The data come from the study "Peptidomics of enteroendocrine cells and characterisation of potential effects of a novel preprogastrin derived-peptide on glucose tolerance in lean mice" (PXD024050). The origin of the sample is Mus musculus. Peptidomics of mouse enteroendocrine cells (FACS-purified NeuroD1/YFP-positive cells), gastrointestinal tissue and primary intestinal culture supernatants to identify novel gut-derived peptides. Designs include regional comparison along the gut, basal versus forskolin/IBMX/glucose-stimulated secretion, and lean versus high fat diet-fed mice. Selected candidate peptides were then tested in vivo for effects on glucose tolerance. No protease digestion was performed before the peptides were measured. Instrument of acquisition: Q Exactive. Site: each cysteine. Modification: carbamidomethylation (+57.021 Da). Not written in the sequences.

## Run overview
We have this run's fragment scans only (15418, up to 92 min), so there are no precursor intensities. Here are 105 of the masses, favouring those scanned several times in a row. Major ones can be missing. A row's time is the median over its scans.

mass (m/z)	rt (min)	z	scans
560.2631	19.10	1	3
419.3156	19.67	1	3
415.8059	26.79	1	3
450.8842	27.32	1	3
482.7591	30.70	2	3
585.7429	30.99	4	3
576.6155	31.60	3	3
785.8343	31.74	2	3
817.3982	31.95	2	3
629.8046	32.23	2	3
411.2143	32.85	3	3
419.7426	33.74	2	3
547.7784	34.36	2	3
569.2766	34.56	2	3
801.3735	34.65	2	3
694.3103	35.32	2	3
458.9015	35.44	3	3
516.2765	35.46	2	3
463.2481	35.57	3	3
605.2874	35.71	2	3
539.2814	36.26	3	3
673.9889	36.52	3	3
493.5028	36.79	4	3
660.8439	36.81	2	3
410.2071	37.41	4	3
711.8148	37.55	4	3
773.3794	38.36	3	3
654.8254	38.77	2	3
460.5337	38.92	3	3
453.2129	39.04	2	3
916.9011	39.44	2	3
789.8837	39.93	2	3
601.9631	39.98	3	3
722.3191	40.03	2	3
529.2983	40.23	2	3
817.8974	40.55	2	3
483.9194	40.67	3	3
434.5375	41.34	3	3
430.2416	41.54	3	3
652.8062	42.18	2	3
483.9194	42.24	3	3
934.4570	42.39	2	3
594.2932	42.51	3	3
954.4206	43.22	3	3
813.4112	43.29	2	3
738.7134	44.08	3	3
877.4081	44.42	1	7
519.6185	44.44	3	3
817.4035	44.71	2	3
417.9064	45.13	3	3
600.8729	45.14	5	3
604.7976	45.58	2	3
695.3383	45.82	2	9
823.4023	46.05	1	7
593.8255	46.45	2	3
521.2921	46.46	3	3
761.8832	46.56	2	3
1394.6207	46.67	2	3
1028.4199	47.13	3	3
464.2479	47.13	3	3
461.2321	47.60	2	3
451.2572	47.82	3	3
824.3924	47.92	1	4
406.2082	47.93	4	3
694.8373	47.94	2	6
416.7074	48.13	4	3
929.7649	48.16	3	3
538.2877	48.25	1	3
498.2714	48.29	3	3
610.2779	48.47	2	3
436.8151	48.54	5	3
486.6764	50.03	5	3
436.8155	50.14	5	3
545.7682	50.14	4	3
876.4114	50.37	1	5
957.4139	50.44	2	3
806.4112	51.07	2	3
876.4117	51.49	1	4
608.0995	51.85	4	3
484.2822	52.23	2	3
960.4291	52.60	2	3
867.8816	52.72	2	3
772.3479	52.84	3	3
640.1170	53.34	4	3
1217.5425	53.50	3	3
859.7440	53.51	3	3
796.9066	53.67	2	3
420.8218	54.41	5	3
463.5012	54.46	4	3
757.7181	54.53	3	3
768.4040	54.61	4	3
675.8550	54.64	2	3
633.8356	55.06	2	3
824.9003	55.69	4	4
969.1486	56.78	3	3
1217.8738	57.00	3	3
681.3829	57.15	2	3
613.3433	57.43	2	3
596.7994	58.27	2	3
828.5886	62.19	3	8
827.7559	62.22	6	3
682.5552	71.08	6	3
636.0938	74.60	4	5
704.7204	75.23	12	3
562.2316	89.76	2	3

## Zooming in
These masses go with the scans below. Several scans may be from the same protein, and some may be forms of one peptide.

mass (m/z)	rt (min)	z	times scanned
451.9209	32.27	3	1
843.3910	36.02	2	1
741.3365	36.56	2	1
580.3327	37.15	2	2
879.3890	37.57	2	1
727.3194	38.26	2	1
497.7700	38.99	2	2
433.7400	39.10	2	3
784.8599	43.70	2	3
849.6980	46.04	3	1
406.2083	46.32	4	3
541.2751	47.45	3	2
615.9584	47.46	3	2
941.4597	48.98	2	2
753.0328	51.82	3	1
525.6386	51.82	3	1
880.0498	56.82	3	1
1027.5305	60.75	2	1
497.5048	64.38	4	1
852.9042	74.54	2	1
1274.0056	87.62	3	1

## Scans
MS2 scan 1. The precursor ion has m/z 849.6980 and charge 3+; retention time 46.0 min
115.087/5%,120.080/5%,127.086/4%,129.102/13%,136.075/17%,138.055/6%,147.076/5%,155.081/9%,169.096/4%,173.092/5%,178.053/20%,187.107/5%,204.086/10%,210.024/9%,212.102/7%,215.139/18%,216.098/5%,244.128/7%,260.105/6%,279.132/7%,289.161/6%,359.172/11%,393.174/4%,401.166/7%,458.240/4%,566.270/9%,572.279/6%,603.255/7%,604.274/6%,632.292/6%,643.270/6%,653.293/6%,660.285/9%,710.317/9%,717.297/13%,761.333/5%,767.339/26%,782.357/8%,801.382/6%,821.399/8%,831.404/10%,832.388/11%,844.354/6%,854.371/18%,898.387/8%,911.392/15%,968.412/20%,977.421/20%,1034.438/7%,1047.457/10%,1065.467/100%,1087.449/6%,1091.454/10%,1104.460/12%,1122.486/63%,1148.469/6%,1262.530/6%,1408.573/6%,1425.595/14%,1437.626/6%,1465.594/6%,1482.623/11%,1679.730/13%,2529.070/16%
Best hit: unassigned

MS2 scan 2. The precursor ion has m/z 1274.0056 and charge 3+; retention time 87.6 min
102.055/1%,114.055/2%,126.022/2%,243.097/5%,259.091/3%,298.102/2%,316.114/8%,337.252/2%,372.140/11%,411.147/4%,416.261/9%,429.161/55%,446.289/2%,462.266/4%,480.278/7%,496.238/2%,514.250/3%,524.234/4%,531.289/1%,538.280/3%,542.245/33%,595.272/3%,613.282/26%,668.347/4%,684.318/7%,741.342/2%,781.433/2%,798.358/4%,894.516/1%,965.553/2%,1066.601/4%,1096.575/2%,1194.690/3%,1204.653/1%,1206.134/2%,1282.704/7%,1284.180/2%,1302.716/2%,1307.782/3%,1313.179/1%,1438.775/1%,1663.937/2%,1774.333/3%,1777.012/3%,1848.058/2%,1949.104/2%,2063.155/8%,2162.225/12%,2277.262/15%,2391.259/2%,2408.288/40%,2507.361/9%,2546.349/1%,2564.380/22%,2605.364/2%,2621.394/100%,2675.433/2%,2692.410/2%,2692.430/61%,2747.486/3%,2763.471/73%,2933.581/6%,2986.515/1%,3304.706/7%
Best hit: unidentified

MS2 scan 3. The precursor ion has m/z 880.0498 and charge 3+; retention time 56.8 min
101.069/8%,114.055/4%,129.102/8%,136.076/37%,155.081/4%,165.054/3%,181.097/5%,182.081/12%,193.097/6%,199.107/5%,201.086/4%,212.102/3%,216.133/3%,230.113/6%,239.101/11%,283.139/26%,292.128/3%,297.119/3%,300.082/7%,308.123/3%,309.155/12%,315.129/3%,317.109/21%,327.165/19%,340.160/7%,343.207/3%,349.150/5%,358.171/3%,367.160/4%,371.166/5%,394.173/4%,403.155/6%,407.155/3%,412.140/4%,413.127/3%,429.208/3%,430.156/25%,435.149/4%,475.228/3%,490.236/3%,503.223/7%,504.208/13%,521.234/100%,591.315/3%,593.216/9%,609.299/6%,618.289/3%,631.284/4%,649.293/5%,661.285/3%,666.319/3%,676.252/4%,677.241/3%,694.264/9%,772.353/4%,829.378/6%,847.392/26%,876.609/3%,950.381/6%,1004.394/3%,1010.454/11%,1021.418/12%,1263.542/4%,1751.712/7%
Best hit: [Acetyl]-ASNDYTQQATQSYGAYPTQPGQGY
P(correct): 99%
Other contenders: none in contention
Source protein: RNA-binding protein FUS (Fus, P56959)
Fragment matches:
mz,ion
114.06,b(1)
136.08,immonium Y
155.08,int. PG
181.10,int. PT-H2O
182.08,y(1)
199.11,int. PT
201.09,b(2)
212.10,int. TQ-H2O
230.11,int. TQ
239.10,y(2)
283.14,int. QPG
292.13,int. YGA
297.12,b(3)-H2O
308.12,int. SYG
309.16,int. PTQ-H2O
315.13,b(3)
317.11,int. SND
327.17,int. PTQ
340.16,int. PGQG
349.15,y(3)-H2O
358.17,int. TQQ
367.16,y(3)
407.16,y(4)-NH3
412.14,b(4)-H2O
413.13,b(4)-NH3
429.21,int. TQQA
430.16,b(4)
504.21,y(5)-NH3
521.23,y(5)
593.22,b(5)
609.30,int. PTQPGQ
649.29,y(6)
676.25,b(6)-H2O
677.24,b(6)-NH3
694.26,b(6)
829.38,y(8)-H2O
847.39,y(8)
950.38,b(8)
1004.39,b(9)-NH3
1010.45,y(9)
1021.42,b(9)

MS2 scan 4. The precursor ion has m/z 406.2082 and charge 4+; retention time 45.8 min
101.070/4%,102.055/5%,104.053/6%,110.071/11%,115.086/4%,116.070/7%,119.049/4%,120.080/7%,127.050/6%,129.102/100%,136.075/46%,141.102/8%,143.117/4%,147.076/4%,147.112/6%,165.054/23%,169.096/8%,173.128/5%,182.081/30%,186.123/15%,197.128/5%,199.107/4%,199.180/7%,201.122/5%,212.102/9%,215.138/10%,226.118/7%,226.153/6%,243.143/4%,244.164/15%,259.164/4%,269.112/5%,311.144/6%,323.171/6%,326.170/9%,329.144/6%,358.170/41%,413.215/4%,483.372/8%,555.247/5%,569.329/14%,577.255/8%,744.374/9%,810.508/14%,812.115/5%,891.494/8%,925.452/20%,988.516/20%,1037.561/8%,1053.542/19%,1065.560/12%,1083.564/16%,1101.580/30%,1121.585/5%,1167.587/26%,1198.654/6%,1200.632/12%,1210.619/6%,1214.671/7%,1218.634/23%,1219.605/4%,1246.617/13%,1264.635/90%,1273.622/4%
Best hit: GKGDPNKPRGKMSSY
P(correct): 98%
Other contenders: none in contention
Source protein: High mobility group protein B2 (Hmgb2, P30681)
Fragment matches:
mz,ion
104.05,immonium M
136.08,immonium Y
169.10,b(2)-NH3
182.08,y(1)
186.12,b(2)
226.12,b(3)-NH3
243.14,b(3)
269.11,y(2)
358.17,b(4)
925.45,y(8)
1053.54,y(9)
1167.59,y(10)
1246.62,y(11)-H2O
1264.64,y(11)

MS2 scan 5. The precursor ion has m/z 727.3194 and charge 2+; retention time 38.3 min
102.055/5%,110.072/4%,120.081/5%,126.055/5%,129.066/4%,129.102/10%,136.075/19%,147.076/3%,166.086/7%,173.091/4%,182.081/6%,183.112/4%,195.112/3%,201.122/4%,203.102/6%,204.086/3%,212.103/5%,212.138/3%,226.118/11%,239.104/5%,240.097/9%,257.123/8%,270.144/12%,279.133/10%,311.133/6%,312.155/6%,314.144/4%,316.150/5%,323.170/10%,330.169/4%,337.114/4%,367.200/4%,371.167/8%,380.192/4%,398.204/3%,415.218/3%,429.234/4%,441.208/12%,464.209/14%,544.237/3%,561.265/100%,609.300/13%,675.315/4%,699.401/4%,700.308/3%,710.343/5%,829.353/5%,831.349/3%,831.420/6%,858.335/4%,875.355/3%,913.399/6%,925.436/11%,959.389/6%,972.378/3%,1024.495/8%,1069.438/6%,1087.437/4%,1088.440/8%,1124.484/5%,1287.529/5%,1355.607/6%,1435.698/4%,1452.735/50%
Best hit: GQQQSSYNPPQGY
P(correct): 99%
Other contenders: none in contention
Source protein: RNA-binding protein FUS (Fus, P56959)
Fragment matches:
mz,ion
136.08,immonium Y
182.08,y(1)
239.10,y(2)
314.14,b(3)
323.17,int. PPQ
380.19,int. PPQG
464.21,y(4)
544.24,y(5)-NH3
561.27,y(5)
675.32,y(6)
875.36,b(8)-H2O

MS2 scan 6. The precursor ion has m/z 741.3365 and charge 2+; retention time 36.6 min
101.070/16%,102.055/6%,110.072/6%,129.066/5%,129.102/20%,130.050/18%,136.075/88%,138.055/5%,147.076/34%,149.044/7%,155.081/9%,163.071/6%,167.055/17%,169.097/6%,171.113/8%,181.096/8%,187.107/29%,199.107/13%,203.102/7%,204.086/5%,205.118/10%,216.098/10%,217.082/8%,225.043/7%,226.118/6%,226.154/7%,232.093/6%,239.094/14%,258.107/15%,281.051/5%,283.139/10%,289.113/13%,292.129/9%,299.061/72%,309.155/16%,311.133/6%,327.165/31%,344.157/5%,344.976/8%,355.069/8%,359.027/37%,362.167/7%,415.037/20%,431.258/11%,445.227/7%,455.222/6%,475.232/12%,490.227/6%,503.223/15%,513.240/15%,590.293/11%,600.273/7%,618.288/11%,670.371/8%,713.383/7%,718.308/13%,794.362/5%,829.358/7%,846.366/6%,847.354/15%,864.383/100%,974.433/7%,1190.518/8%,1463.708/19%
Best hit: GAYPTQPGQGYSQQ
P(correct): 90%
Other contenders: none in contention
Source protein: RNA-binding protein FUS (Fus, P56959)
Fragment matches:
mz,ion
101.07,a(2)
129.07,b(2)
130.05,y(1)-NH3
136.08,immonium Y
147.08,y(1)
258.11,y(2)-NH3
283.14,int. QPG
292.13,b(3)
309.16,int. PTQ-H2O
327.17,int. PTQ
344.16,y(3)-H2O
362.17,y(3)
490.23,b(5)
503.22,int. PGQGY
590.29,a(6)
600.27,b(6)-H2O
618.29,b(6)
846.37,y(8)-H2O
847.35,y(8)-NH3
864.38,y(8)
974.43,y(9)-H2O
1190.52,b(12)-NH3

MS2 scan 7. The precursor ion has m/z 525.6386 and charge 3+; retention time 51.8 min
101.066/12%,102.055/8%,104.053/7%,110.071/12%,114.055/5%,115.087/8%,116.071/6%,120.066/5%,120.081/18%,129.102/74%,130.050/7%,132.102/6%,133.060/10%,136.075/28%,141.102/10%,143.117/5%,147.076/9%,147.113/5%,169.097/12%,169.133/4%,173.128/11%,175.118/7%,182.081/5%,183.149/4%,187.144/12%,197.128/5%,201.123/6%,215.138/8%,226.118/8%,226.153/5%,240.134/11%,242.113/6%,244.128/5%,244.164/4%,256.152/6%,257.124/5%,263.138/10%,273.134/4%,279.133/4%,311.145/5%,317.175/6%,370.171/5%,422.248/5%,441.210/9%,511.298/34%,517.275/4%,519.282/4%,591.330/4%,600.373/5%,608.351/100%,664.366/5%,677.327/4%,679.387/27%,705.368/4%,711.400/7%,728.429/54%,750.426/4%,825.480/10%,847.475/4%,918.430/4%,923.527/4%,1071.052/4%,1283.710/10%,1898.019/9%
Best hit: SSIKIAQPAAPPARPA
P(correct): 90%
Other contenders: none in contention
Source protein: Synaptopodin-2 (Synpo2, Q91YE8)
Fragment matches:
mz,ion
147.08,a(2)
169.10,y(2)-H2O
240.13,int. PAA
256.15,y(5)++
422.25,int. PPAR
511.30,y(5)
591.33,y(6)-NH3
600.37,b(6)
608.35,y(6)
679.39,y(7)
711.40,b(7)-NH3
728.43,b(7)
750.43,y(8)
825.48,b(8)
847.48,y(9)

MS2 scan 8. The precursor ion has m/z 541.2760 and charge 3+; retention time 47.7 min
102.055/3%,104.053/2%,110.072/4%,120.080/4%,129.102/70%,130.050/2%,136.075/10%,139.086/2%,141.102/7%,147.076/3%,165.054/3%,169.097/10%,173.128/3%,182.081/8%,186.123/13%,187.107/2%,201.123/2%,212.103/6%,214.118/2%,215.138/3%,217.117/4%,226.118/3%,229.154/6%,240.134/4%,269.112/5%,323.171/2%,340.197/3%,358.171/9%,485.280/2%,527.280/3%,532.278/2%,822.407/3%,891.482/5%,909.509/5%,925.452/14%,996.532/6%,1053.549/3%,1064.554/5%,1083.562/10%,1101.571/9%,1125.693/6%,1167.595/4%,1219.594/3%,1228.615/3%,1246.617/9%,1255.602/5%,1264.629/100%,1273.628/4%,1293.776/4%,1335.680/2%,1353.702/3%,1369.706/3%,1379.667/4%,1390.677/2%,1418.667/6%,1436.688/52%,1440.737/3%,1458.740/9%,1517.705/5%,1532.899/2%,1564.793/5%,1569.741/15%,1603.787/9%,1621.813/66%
The same neutral mass as scan 4, at another charge, but 2 min later. Shared peaks include that scan's b(2), b(4), y(1), y(2), y(8), y(9) and y(10).
Best hit: GKGDPNKPRGKMSSY
P(correct): 99%
Other contenders: none in contention
Source protein: High mobility group protein B2 (Hmgb2, P30681)
Fragment matches:
mz,ion
104.05,immonium M
136.08,immonium Y
169.10,b(2)-NH3
182.08,y(1)
186.12,b(2)
212.10,int. PN
226.12,b(3)-NH3
269.11,y(2)
340.20,int. PNK
358.17,b(4)
527.28,y(9)++
925.45,y(8)
1053.55,y(9)
1167.60,y(10)
1335.68,b(13)-H2O
1353.70,b(13)
1379.67,y(12)
1418.67,y(13)-H2O
1436.69,y(13)
1440.74,b(14)
1564.79,y(14)
1621.81,p

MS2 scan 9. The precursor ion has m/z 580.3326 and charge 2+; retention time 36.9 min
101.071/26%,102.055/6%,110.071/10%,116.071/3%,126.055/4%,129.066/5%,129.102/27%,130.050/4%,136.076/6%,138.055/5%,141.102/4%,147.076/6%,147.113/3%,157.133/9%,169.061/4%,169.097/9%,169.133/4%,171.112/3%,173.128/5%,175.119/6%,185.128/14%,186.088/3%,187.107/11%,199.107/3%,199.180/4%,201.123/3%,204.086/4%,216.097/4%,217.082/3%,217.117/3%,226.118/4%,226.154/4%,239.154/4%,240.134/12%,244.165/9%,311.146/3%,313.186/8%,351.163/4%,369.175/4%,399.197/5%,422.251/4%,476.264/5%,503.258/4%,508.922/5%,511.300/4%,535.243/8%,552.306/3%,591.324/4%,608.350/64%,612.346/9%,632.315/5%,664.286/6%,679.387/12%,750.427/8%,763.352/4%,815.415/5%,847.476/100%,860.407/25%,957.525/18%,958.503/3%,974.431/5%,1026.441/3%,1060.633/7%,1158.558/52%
Compared with scan 7, this peptide measures about 415.24 Da lighter. Shared peaks include that scan's y(5), y(6), y(7), y(8) and y(9). Moved by the same mass: that scan's b(6) to 185.13 (b(2) here), b(7) to 313.19 (b(3) here).
Best hit: IAQPAAPPARPA
P(correct): 99%
Other contenders: none in contention
Source protein: Synaptopodin-2 (Synpo2, Q91YE8)
Fragment matches:
mz,ion
101.07,immonium Q
157.13,a(2)
169.10,y(2)-H2O
185.13,b(2)
187.11,y(2)
240.13,int. PAA
313.19,b(3)
422.25,int. PPAR
511.30,y(5)
591.32,y(6)-NH3
608.35,y(6)
679.39,y(7)
750.43,y(8)
847.48,y(9)
958.50,y(10)-NH3

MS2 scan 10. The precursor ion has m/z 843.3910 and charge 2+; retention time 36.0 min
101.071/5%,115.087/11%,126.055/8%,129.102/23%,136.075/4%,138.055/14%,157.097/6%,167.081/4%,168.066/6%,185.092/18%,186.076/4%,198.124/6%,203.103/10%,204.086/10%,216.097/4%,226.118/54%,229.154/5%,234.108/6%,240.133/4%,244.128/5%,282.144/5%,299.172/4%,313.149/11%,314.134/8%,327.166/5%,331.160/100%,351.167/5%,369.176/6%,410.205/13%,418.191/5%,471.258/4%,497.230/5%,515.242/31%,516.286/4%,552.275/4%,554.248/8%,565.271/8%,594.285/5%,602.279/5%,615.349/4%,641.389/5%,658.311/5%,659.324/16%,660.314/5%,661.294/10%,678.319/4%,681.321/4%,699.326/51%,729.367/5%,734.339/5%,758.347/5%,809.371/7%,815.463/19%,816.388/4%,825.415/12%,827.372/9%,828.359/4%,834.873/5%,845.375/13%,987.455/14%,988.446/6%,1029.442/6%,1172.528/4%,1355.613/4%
Best hit: AAPSPQGSYQPSPSPQS
P(correct): 99%
Other contenders: none in contention
Source protein: Transcription elongation factor SPT5 (Supt5h, O55201)
Fragment matches:
mz,ion
101.07,immonium Q
115.09,a(2)
136.08,immonium Y
157.10,int. PS-CO
167.08,int. PS-H2O
185.09,int. PS
198.12,int. PQ-CO
216.10,y(2)-H2O
226.12,int. PQ
234.11,y(2)
240.13,b(3)
282.14,int. PSP
299.17,a(4)
313.15,y(3)-H2O
314.13,y(3)-NH3
327.17,b(4)
331.16,y(3)
369.18,int. PSPS
410.21,int. PSPQ
418.19,y(4)
497.23,y(5)-H2O
515.24,y(5)
552.28,b(6)
594.29,int. PSPSPQ
602.28,y(6)
661.29,int. PQGSYQ
678.32,b(8)-H2O
681.32,y(7)-H2O
699.33,y(7)
809.37,y(8)-H2O
827.37,y(8)
834.87,p-NH3++
987.46,b(10)
1355.61,b(14)

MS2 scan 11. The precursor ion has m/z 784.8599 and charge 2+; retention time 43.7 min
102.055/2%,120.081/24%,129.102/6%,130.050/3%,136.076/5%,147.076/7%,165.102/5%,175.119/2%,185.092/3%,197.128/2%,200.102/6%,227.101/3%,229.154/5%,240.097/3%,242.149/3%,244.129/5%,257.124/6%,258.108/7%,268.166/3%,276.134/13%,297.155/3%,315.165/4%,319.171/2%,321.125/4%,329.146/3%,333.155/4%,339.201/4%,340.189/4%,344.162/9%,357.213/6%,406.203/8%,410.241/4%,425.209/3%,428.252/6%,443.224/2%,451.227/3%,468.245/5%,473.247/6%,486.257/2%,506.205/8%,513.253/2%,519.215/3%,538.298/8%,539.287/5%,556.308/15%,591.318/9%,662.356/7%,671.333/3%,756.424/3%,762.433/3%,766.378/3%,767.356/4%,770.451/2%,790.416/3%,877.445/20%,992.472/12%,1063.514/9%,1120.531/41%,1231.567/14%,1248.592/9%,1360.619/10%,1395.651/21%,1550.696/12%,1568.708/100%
Best hit: [Acetyl]-MFQGADSQAGKSGSR
P(correct): 99%
Other contenders: none in contention
Source protein: Jupiter microtubule associated homolog 2 (Jpt2, Q6PGH2)
Fragment matches:
mz,ion
120.08,immonium F
175.12,y(1)
257.12,int. QGA
319.17,y(3)
321.13,b(2)
333.16,int. FQG
406.20,y(4)
506.21,b(4)
591.32,y(6)
662.36,y(7)
790.42,y(8)
877.45,y(9)
992.47,y(10)
1063.51,y(11)
1120.53,y(12)
1231.57,y(13)-NH3
1248.59,y(13)
1395.65,y(14)
1568.71,p

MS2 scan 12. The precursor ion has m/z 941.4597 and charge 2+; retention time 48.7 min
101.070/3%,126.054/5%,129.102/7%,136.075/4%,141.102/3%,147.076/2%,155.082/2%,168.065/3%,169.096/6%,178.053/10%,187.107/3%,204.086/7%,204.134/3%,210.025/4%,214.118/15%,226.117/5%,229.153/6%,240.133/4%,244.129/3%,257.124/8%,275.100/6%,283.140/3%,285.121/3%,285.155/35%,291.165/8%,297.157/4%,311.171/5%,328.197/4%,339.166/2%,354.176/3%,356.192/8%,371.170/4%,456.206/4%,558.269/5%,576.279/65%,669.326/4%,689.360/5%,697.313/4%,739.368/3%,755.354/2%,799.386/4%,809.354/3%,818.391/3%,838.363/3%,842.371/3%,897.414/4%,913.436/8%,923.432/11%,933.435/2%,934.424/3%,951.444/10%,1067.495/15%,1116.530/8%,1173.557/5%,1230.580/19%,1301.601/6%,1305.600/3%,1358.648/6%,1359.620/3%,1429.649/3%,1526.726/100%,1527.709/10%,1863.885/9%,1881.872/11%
Best hit: VNAAPAGAGGPSNELPGMSGK
P(correct): 99%
Other contenders: none in contention
Source protein: Synaptopodin-2 (Synpo2, Q91YE8)
Fragment matches:
mz,ion
129.10,y(1)-H2O
141.10,int. AP-CO
155.08,int. GP
169.10,int. AP
187.11,y(2)-NH3
204.13,y(2)
214.12,b(2)
226.12,int. PAG
240.13,int. AAP
257.12,int. NAA
283.14,int. AGGP
285.16,b(3)
291.17,y(3)
297.16,int. APAG
311.17,int. AAPA
328.20,a(4)
339.17,b(4)-NH3
354.18,int. NAAP
356.19,b(4)
558.27,y(6)-H2O
576.28,y(6)
689.36,y(7)
755.35,y(17)-NH3++
799.39,y(18)++
818.39,y(8)
933.44,b(12)-NH3
1116.53,y(11)
1173.56,y(12)
1230.58,y(13)
1301.60,y(14)
1358.65,y(15)
1429.65,y(16)
1526.73,y(17)

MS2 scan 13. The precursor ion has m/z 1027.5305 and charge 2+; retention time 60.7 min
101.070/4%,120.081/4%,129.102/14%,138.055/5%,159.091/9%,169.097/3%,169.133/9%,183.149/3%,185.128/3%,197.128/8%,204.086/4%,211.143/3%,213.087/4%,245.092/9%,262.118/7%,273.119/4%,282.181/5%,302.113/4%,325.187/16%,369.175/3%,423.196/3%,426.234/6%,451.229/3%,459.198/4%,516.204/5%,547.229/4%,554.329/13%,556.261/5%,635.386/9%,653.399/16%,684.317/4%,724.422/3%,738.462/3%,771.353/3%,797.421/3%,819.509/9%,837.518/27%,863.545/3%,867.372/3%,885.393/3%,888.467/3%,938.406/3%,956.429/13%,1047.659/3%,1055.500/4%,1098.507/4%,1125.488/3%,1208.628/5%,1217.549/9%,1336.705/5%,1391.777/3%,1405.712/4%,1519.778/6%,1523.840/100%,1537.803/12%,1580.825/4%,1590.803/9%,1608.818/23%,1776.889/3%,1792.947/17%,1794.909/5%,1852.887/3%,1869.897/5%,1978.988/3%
Best hit: LAPVQTKVPLTEDQSNAWG
P(correct): 90%
Other contenders: none in contention
Source protein: Synaptopodin-2 (Synpo2, Q91YE8)
Fragment matches:
mz,ion
101.07,immonium Q
159.09,immonium W
185.13,b(2)
262.12,y(2)
273.12,int. SNA
282.18,b(3)
325.19,int. PVQ
426.23,int. PVQT
459.20,int. SNAW
554.33,int. PVQTK
556.26,int. PLTED
653.40,int. PVQTKV
684.32,int. PLTEDQ
738.46,b(7)
819.51,b(8)-H2O
837.52,b(8)
888.47,b(17)-NH3++
1047.66,b(10)
1217.55,y(11)
1792.95,b(17)
1852.89,y(17)-NH3
1869.90,y(17)
1978.99,b(18)

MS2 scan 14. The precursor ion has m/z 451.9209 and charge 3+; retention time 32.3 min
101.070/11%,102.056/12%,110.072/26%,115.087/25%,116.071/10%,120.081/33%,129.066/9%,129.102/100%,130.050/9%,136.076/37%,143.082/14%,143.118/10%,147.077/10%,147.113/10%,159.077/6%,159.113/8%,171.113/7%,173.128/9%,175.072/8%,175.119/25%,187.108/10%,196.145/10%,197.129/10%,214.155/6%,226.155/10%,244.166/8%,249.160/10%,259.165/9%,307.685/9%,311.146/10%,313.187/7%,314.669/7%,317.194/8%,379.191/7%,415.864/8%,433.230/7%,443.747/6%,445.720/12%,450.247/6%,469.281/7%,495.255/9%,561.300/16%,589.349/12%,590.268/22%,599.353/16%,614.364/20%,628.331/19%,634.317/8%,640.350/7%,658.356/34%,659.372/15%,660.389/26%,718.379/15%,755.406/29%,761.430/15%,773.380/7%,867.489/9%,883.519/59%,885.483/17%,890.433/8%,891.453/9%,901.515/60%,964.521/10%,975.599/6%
Best hit: AAIKSQPPGAQASK
P(correct): 90%
Other contenders: none in contention
Source protein: Synaptopodin-2 (Synpo2, Q91YE8)
Fragment matches:
mz,ion
101.07,immonium Q
115.09,a(2)
129.10,y(1)-H2O
143.08,b(2)
147.11,y(1)
433.23,y(9)-H2O++
561.30,y(6)
599.35,b(6)
658.36,y(7)
755.41,y(8)

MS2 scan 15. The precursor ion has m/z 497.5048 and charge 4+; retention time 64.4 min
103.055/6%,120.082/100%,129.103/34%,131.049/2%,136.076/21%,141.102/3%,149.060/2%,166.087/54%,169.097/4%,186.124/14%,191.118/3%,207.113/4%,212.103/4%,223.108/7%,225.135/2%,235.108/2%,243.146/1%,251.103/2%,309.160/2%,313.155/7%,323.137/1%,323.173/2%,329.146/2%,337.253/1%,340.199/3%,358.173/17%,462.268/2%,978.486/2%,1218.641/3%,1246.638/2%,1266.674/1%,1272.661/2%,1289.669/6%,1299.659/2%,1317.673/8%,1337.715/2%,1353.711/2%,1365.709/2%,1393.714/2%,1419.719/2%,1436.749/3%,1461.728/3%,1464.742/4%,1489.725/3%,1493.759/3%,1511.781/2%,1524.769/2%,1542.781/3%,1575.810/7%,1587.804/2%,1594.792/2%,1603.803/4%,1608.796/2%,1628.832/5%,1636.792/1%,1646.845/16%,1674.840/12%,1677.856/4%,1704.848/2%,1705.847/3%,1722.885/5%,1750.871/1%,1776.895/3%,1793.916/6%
Against scan 8, this peptide measures about 365.18 Da heavier. Shared peaks include that scan's b(2), b(4) and b(13).
Best hit: GKGDPNKPRGKMSSYAFF
P(correct): 90%
Other contenders: none in contention
Source protein: High mobility group protein B2 (Hmgb2, P30681)
Fragment matches:
mz,ion
120.08,immonium F
136.08,immonium Y
166.09,y(1)
169.10,b(2)-NH3
186.12,b(2)
207.11,int. YA-CO
212.10,int. PN
223.11,int. SY-CO
225.14,b(3)-H2O
235.11,int. YA
243.15,b(3)
251.10,int. SY
313.16,y(2)
340.20,int. PNK
358.17,b(4)
1266.67,b(12)
1353.71,b(13)
1575.81,a(15)
1603.80,b(15)
1646.85,a(16)
1674.84,b(16)

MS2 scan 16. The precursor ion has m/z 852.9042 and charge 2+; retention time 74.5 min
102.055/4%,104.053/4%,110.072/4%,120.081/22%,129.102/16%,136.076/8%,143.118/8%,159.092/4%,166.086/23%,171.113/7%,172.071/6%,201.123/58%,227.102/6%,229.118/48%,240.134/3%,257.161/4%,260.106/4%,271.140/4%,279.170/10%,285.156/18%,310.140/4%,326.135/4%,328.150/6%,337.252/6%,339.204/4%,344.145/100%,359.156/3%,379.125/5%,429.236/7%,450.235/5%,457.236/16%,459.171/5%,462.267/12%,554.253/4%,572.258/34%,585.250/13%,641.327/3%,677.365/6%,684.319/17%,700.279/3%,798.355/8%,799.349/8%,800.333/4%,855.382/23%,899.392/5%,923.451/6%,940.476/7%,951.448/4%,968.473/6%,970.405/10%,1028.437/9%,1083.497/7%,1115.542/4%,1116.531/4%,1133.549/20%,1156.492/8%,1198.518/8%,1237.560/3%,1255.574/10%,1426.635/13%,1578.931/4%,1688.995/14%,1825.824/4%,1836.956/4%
Best hit: DIDLDPETEQVNGLF
P(correct): 99%
Other contenders: none in contention
Source protein: C-1-tetrahydrofolate synthase, cytoplasmic (Mthfd1, Q922D8)
Fragment matches:
mz,ion
102.06,immonium E
120.08,immonium F
143.12,int. GL-CO
166.09,y(1)
171.11,int. GL
172.07,int. NG
201.12,a(2)
227.10,int. PE
229.12,b(2)
271.14,int. VNG
279.17,y(2)
285.16,int. NGL
310.14,int. PET-H2O
326.14,b(3)-H2O
328.15,int. PET
344.15,b(3)
359.16,int. TEQ
429.24,a(4)
450.24,y(4)
457.24,b(4)
554.25,b(5)-H2O
572.26,b(5)
585.25,int. PETEQ
677.37,y(6)
684.32,int. PETEQV
798.36,b(7)
899.39,b(8)
1028.44,b(9)
1115.54,y(10)-H2O
1116.53,y(10)-NH3
1133.55,y(10)
1156.49,b(10)
1237.56,b(11)-H2O
1255.57,b(11)
1426.64,b(13)

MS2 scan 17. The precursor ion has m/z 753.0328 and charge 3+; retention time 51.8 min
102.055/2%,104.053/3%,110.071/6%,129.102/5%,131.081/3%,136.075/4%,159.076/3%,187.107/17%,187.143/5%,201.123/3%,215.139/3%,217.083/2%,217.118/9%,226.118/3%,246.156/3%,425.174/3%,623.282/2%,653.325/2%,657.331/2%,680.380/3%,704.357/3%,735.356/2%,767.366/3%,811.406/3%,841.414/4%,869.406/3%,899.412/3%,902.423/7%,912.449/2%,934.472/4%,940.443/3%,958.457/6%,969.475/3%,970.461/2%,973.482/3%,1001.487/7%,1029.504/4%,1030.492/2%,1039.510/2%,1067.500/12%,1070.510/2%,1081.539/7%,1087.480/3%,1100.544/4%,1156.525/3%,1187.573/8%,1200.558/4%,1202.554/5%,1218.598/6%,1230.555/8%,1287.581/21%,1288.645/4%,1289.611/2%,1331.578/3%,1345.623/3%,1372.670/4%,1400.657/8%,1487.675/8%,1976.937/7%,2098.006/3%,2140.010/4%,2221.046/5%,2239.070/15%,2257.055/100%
Best hit: SAPRSTGPGTGTGTAYDRKDYV
P(correct): 99%
Other contenders: none in contention
Source protein: Claudin-3 (Cldn3, Q9Z0G9)
Fragment matches:
mz,ion
131.08,a(2)
136.08,immonium Y
159.08,b(2)
657.33,b(7)
680.38,y(5)
811.41,b(9)
912.45,b(10)
940.44,y(7)-H2O
958.46,y(7)
969.48,b(11)
1001.49,y(19)++
1029.50,y(8)
1070.51,b(12)
1187.57,y(10)
1345.62,y(12)
1976.94,b(20)
2140.01,b(21)

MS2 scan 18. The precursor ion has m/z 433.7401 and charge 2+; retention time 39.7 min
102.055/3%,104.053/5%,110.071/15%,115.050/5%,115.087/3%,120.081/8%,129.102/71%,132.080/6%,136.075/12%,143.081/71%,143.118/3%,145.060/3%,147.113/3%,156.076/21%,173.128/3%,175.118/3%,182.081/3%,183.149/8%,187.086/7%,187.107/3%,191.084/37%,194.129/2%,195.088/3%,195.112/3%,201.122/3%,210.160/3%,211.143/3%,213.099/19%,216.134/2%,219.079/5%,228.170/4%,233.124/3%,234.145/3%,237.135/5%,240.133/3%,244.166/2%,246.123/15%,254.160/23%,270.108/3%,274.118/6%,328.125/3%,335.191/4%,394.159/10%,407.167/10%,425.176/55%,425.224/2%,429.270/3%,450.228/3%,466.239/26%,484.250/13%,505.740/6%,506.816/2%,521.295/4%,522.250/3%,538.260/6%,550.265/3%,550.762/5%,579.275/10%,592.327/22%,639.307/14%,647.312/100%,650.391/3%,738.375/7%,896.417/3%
Best hit: KVTLPDGH
P(correct): 99%
Other contenders: none in contention
Source protein: Galectin-2 (Lgals2, Q9CQW5)
Fragment matches:
mz,ion
110.07,immonium H
156.08,y(1)
195.09,y(2)-H2O
210.16,b(2)-H2O
211.14,b(2)-NH3
213.10,y(2)
228.17,b(2)
270.11,int. PDG
328.13,y(3)
407.17,y(4)-H2O
425.18,y(4)
425.22,p-NH3++
538.26,y(5)
639.31,y(6)
738.38,y(7)

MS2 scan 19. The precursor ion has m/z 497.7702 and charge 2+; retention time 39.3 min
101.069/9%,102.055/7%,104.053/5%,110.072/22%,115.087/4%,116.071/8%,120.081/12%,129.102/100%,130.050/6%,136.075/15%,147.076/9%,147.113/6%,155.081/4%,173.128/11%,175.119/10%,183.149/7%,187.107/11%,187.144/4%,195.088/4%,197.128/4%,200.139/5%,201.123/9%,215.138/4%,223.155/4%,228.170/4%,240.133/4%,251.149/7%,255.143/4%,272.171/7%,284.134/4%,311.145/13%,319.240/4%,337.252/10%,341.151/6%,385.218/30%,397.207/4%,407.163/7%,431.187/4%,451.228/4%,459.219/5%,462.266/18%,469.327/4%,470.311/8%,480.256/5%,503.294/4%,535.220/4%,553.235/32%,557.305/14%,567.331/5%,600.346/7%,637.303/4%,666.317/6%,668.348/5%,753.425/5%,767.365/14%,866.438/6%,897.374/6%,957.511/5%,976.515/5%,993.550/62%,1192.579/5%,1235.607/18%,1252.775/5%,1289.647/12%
Compared with scan 18, this peptide measures about 128.06 Da heavier. Shared peaks include scan 18's b(2). Shifted by that mass: scan 18's y(1) to 284.13 (y(2) here), y(2) to 341.15 (y(3) here), y(4) to 553.24 (y(5) here), y(5) to 666.32 (y(6) here), y(6) to 767.37 (y(7) here).
Best hit: KVTLPDGHQ
P(correct): 99%
Other contenders: none in contention
Source protein: Galectin-2 (Lgals2, Q9CQW5)
Fragment matches:
mz,ion
101.07,immonium Q
110.07,immonium H
130.05,y(1)-NH3
147.08,y(1)
228.17,b(2)
284.13,y(2)
341.15,y(3)
535.22,y(5)-H2O
553.24,y(5)
666.32,y(6)
767.37,y(7)
866.44,y(8)

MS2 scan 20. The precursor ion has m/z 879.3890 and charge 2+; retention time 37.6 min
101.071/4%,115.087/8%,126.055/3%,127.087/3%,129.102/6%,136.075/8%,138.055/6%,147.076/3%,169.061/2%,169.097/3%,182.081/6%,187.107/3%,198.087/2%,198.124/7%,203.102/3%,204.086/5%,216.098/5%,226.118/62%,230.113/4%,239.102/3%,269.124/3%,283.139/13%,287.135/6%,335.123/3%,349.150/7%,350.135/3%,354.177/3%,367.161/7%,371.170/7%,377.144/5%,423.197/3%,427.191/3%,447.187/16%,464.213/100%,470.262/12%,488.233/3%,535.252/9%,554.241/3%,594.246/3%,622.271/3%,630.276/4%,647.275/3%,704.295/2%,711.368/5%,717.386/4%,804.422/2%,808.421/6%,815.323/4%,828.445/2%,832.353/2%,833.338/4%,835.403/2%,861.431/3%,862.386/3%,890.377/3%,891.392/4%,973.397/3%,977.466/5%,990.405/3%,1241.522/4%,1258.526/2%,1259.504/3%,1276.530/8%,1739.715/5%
Best hit: GQTQNTGYGTQSAPQGY
P(correct): 99%
Other contenders: none in contention
Source protein: RNA-binding protein FUS (Fus, P56959)
Fragment matches:
mz,ion
101.07,immonium Q
136.08,immonium Y
169.06,b(2)-NH3
169.10,int. AP
182.08,y(1)
198.09,int. NT-H2O
198.12,int. PQ-CO
216.10,int. NT
226.12,int. PQ
230.11,int. QT
239.10,y(2)
269.12,b(3)-H2O
283.14,int. PQG
287.14,b(3)
349.15,y(3)-H2O
350.14,y(3)-NH3
354.18,int. APQG
367.16,y(3)
447.19,y(4)-NH3
464.21,y(4)
535.25,y(5)
630.28,b(6)
832.35,b(8)-H2O
833.34,b(8)-NH3
891.39,y(9)-NH3

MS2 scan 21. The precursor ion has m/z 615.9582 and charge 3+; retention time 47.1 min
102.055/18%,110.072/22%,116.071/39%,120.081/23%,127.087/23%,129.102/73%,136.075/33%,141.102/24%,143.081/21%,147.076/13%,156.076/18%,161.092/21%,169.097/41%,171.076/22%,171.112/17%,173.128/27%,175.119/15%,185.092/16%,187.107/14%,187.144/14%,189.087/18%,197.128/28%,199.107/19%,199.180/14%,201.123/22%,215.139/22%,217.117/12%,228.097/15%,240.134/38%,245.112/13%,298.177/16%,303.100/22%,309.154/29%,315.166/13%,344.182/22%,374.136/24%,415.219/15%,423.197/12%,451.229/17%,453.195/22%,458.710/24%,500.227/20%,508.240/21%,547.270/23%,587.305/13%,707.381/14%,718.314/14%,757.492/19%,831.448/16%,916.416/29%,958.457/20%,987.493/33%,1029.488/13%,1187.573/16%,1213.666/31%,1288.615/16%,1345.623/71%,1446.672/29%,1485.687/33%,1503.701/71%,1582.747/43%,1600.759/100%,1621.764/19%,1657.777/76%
Relative to scan 17, the neutral mass is about 411.22 Da lighter. Recurring here: scan 17's y(7), y(8), y(10) and y(12).
Best hit: STGPGTGTGTAYDRKDYV
P(correct): 99%
Other contenders: none in contention
Source protein: Claudin-3 (Cldn3, Q9Z0G9)
Fragment matches:
mz,ion
136.08,immonium Y
161.09,a(2)
171.08,b(2)-H2O
189.09,b(2)
228.10,b(3)-H2O
958.46,y(7)
1029.49,y(8)
1187.57,y(10)
1288.62,y(11)
1345.62,y(12)
1446.67,y(13)
1485.69,y(14)-H2O
1503.70,y(14)
1582.75,y(15)-H2O
1600.76,y(15)
1657.78,y(16)

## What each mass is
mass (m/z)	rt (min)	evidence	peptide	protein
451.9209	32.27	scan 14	AAIKSQPPGAQASK	Synpo2
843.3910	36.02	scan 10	AAPSPQGSYQPSPSPQS	Supt5h
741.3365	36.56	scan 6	GAYPTQPGQGYSQQ	Fus
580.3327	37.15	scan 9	IAQPAAPPARPA	Synpo2
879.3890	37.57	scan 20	GQTQNTGYGTQSAPQGY	Fus
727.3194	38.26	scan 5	GQQQSSYNPPQGY	Fus
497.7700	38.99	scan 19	KVTLPDGHQ	Lgals2
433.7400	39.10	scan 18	KVTLPDGH	Lgals2
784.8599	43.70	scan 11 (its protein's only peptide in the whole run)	[Acetyl]-MFQGADSQAGKSGSR	Jpt2 (rests on one peptide)
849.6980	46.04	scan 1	unlabelled	-
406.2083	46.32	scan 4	GKGDPNKPRGKMSSY	Hmgb2
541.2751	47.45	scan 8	GKGDPNKPRGKMSSY	Hmgb2
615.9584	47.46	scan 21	STGPGTGTGTAYDRKDYV	Cldn3
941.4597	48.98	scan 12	VNAAPAGAGGPSNELPGMSGK	Synpo2
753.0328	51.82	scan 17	SAPRSTGPGTGTGTAYDRKDYV	Cldn3
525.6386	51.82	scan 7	SSIKIAQPAAPPARPA	Synpo2
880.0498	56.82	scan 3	[Acetyl]-ASNDYTQQATQSYGAYPTQPGQGY	Fus
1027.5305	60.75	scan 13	LAPVQTKVPLTEDQSNAWG	Synpo2
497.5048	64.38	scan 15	GKGDPNKPRGKMSSYAFF	Hmgb2
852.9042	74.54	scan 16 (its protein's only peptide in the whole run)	DIDLDPETEQVNGLF	Mthfd1 (rests on one peptide)
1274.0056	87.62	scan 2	unlabelled	-

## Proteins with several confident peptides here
- Scans 3, 5, 6 and 20: 4 peptides of RNA-binding protein FUS (Fus, P56959). These scans cover residues 2-28, 60-76 and 145-157 of its 518 residues.
- Scans 4, 8 and 15: 2 peptides of High mobility group protein B2 (Hmgb2, P30681). These scans cover residues 2-19 of its 210 residues.
- Scans 7, 9, 12, 13 and 14: 5 peptides of Synaptopodin-2 (Synpo2, Q91YE8). These scans cover residues 133-151, 797-812, 844-864 and 929-942 of its 1087 residues.
- Scans 17 and 21: 2 peptides of Claudin-3 (Cldn3, Q9Z0G9). These scans cover residues 198-219 of its 219 residues.
- Scans 18 and 19: 2 peptides of Galectin-2 (Lgals2, Q9CQW5). These scans cover residues 94-102 of its 130 residues.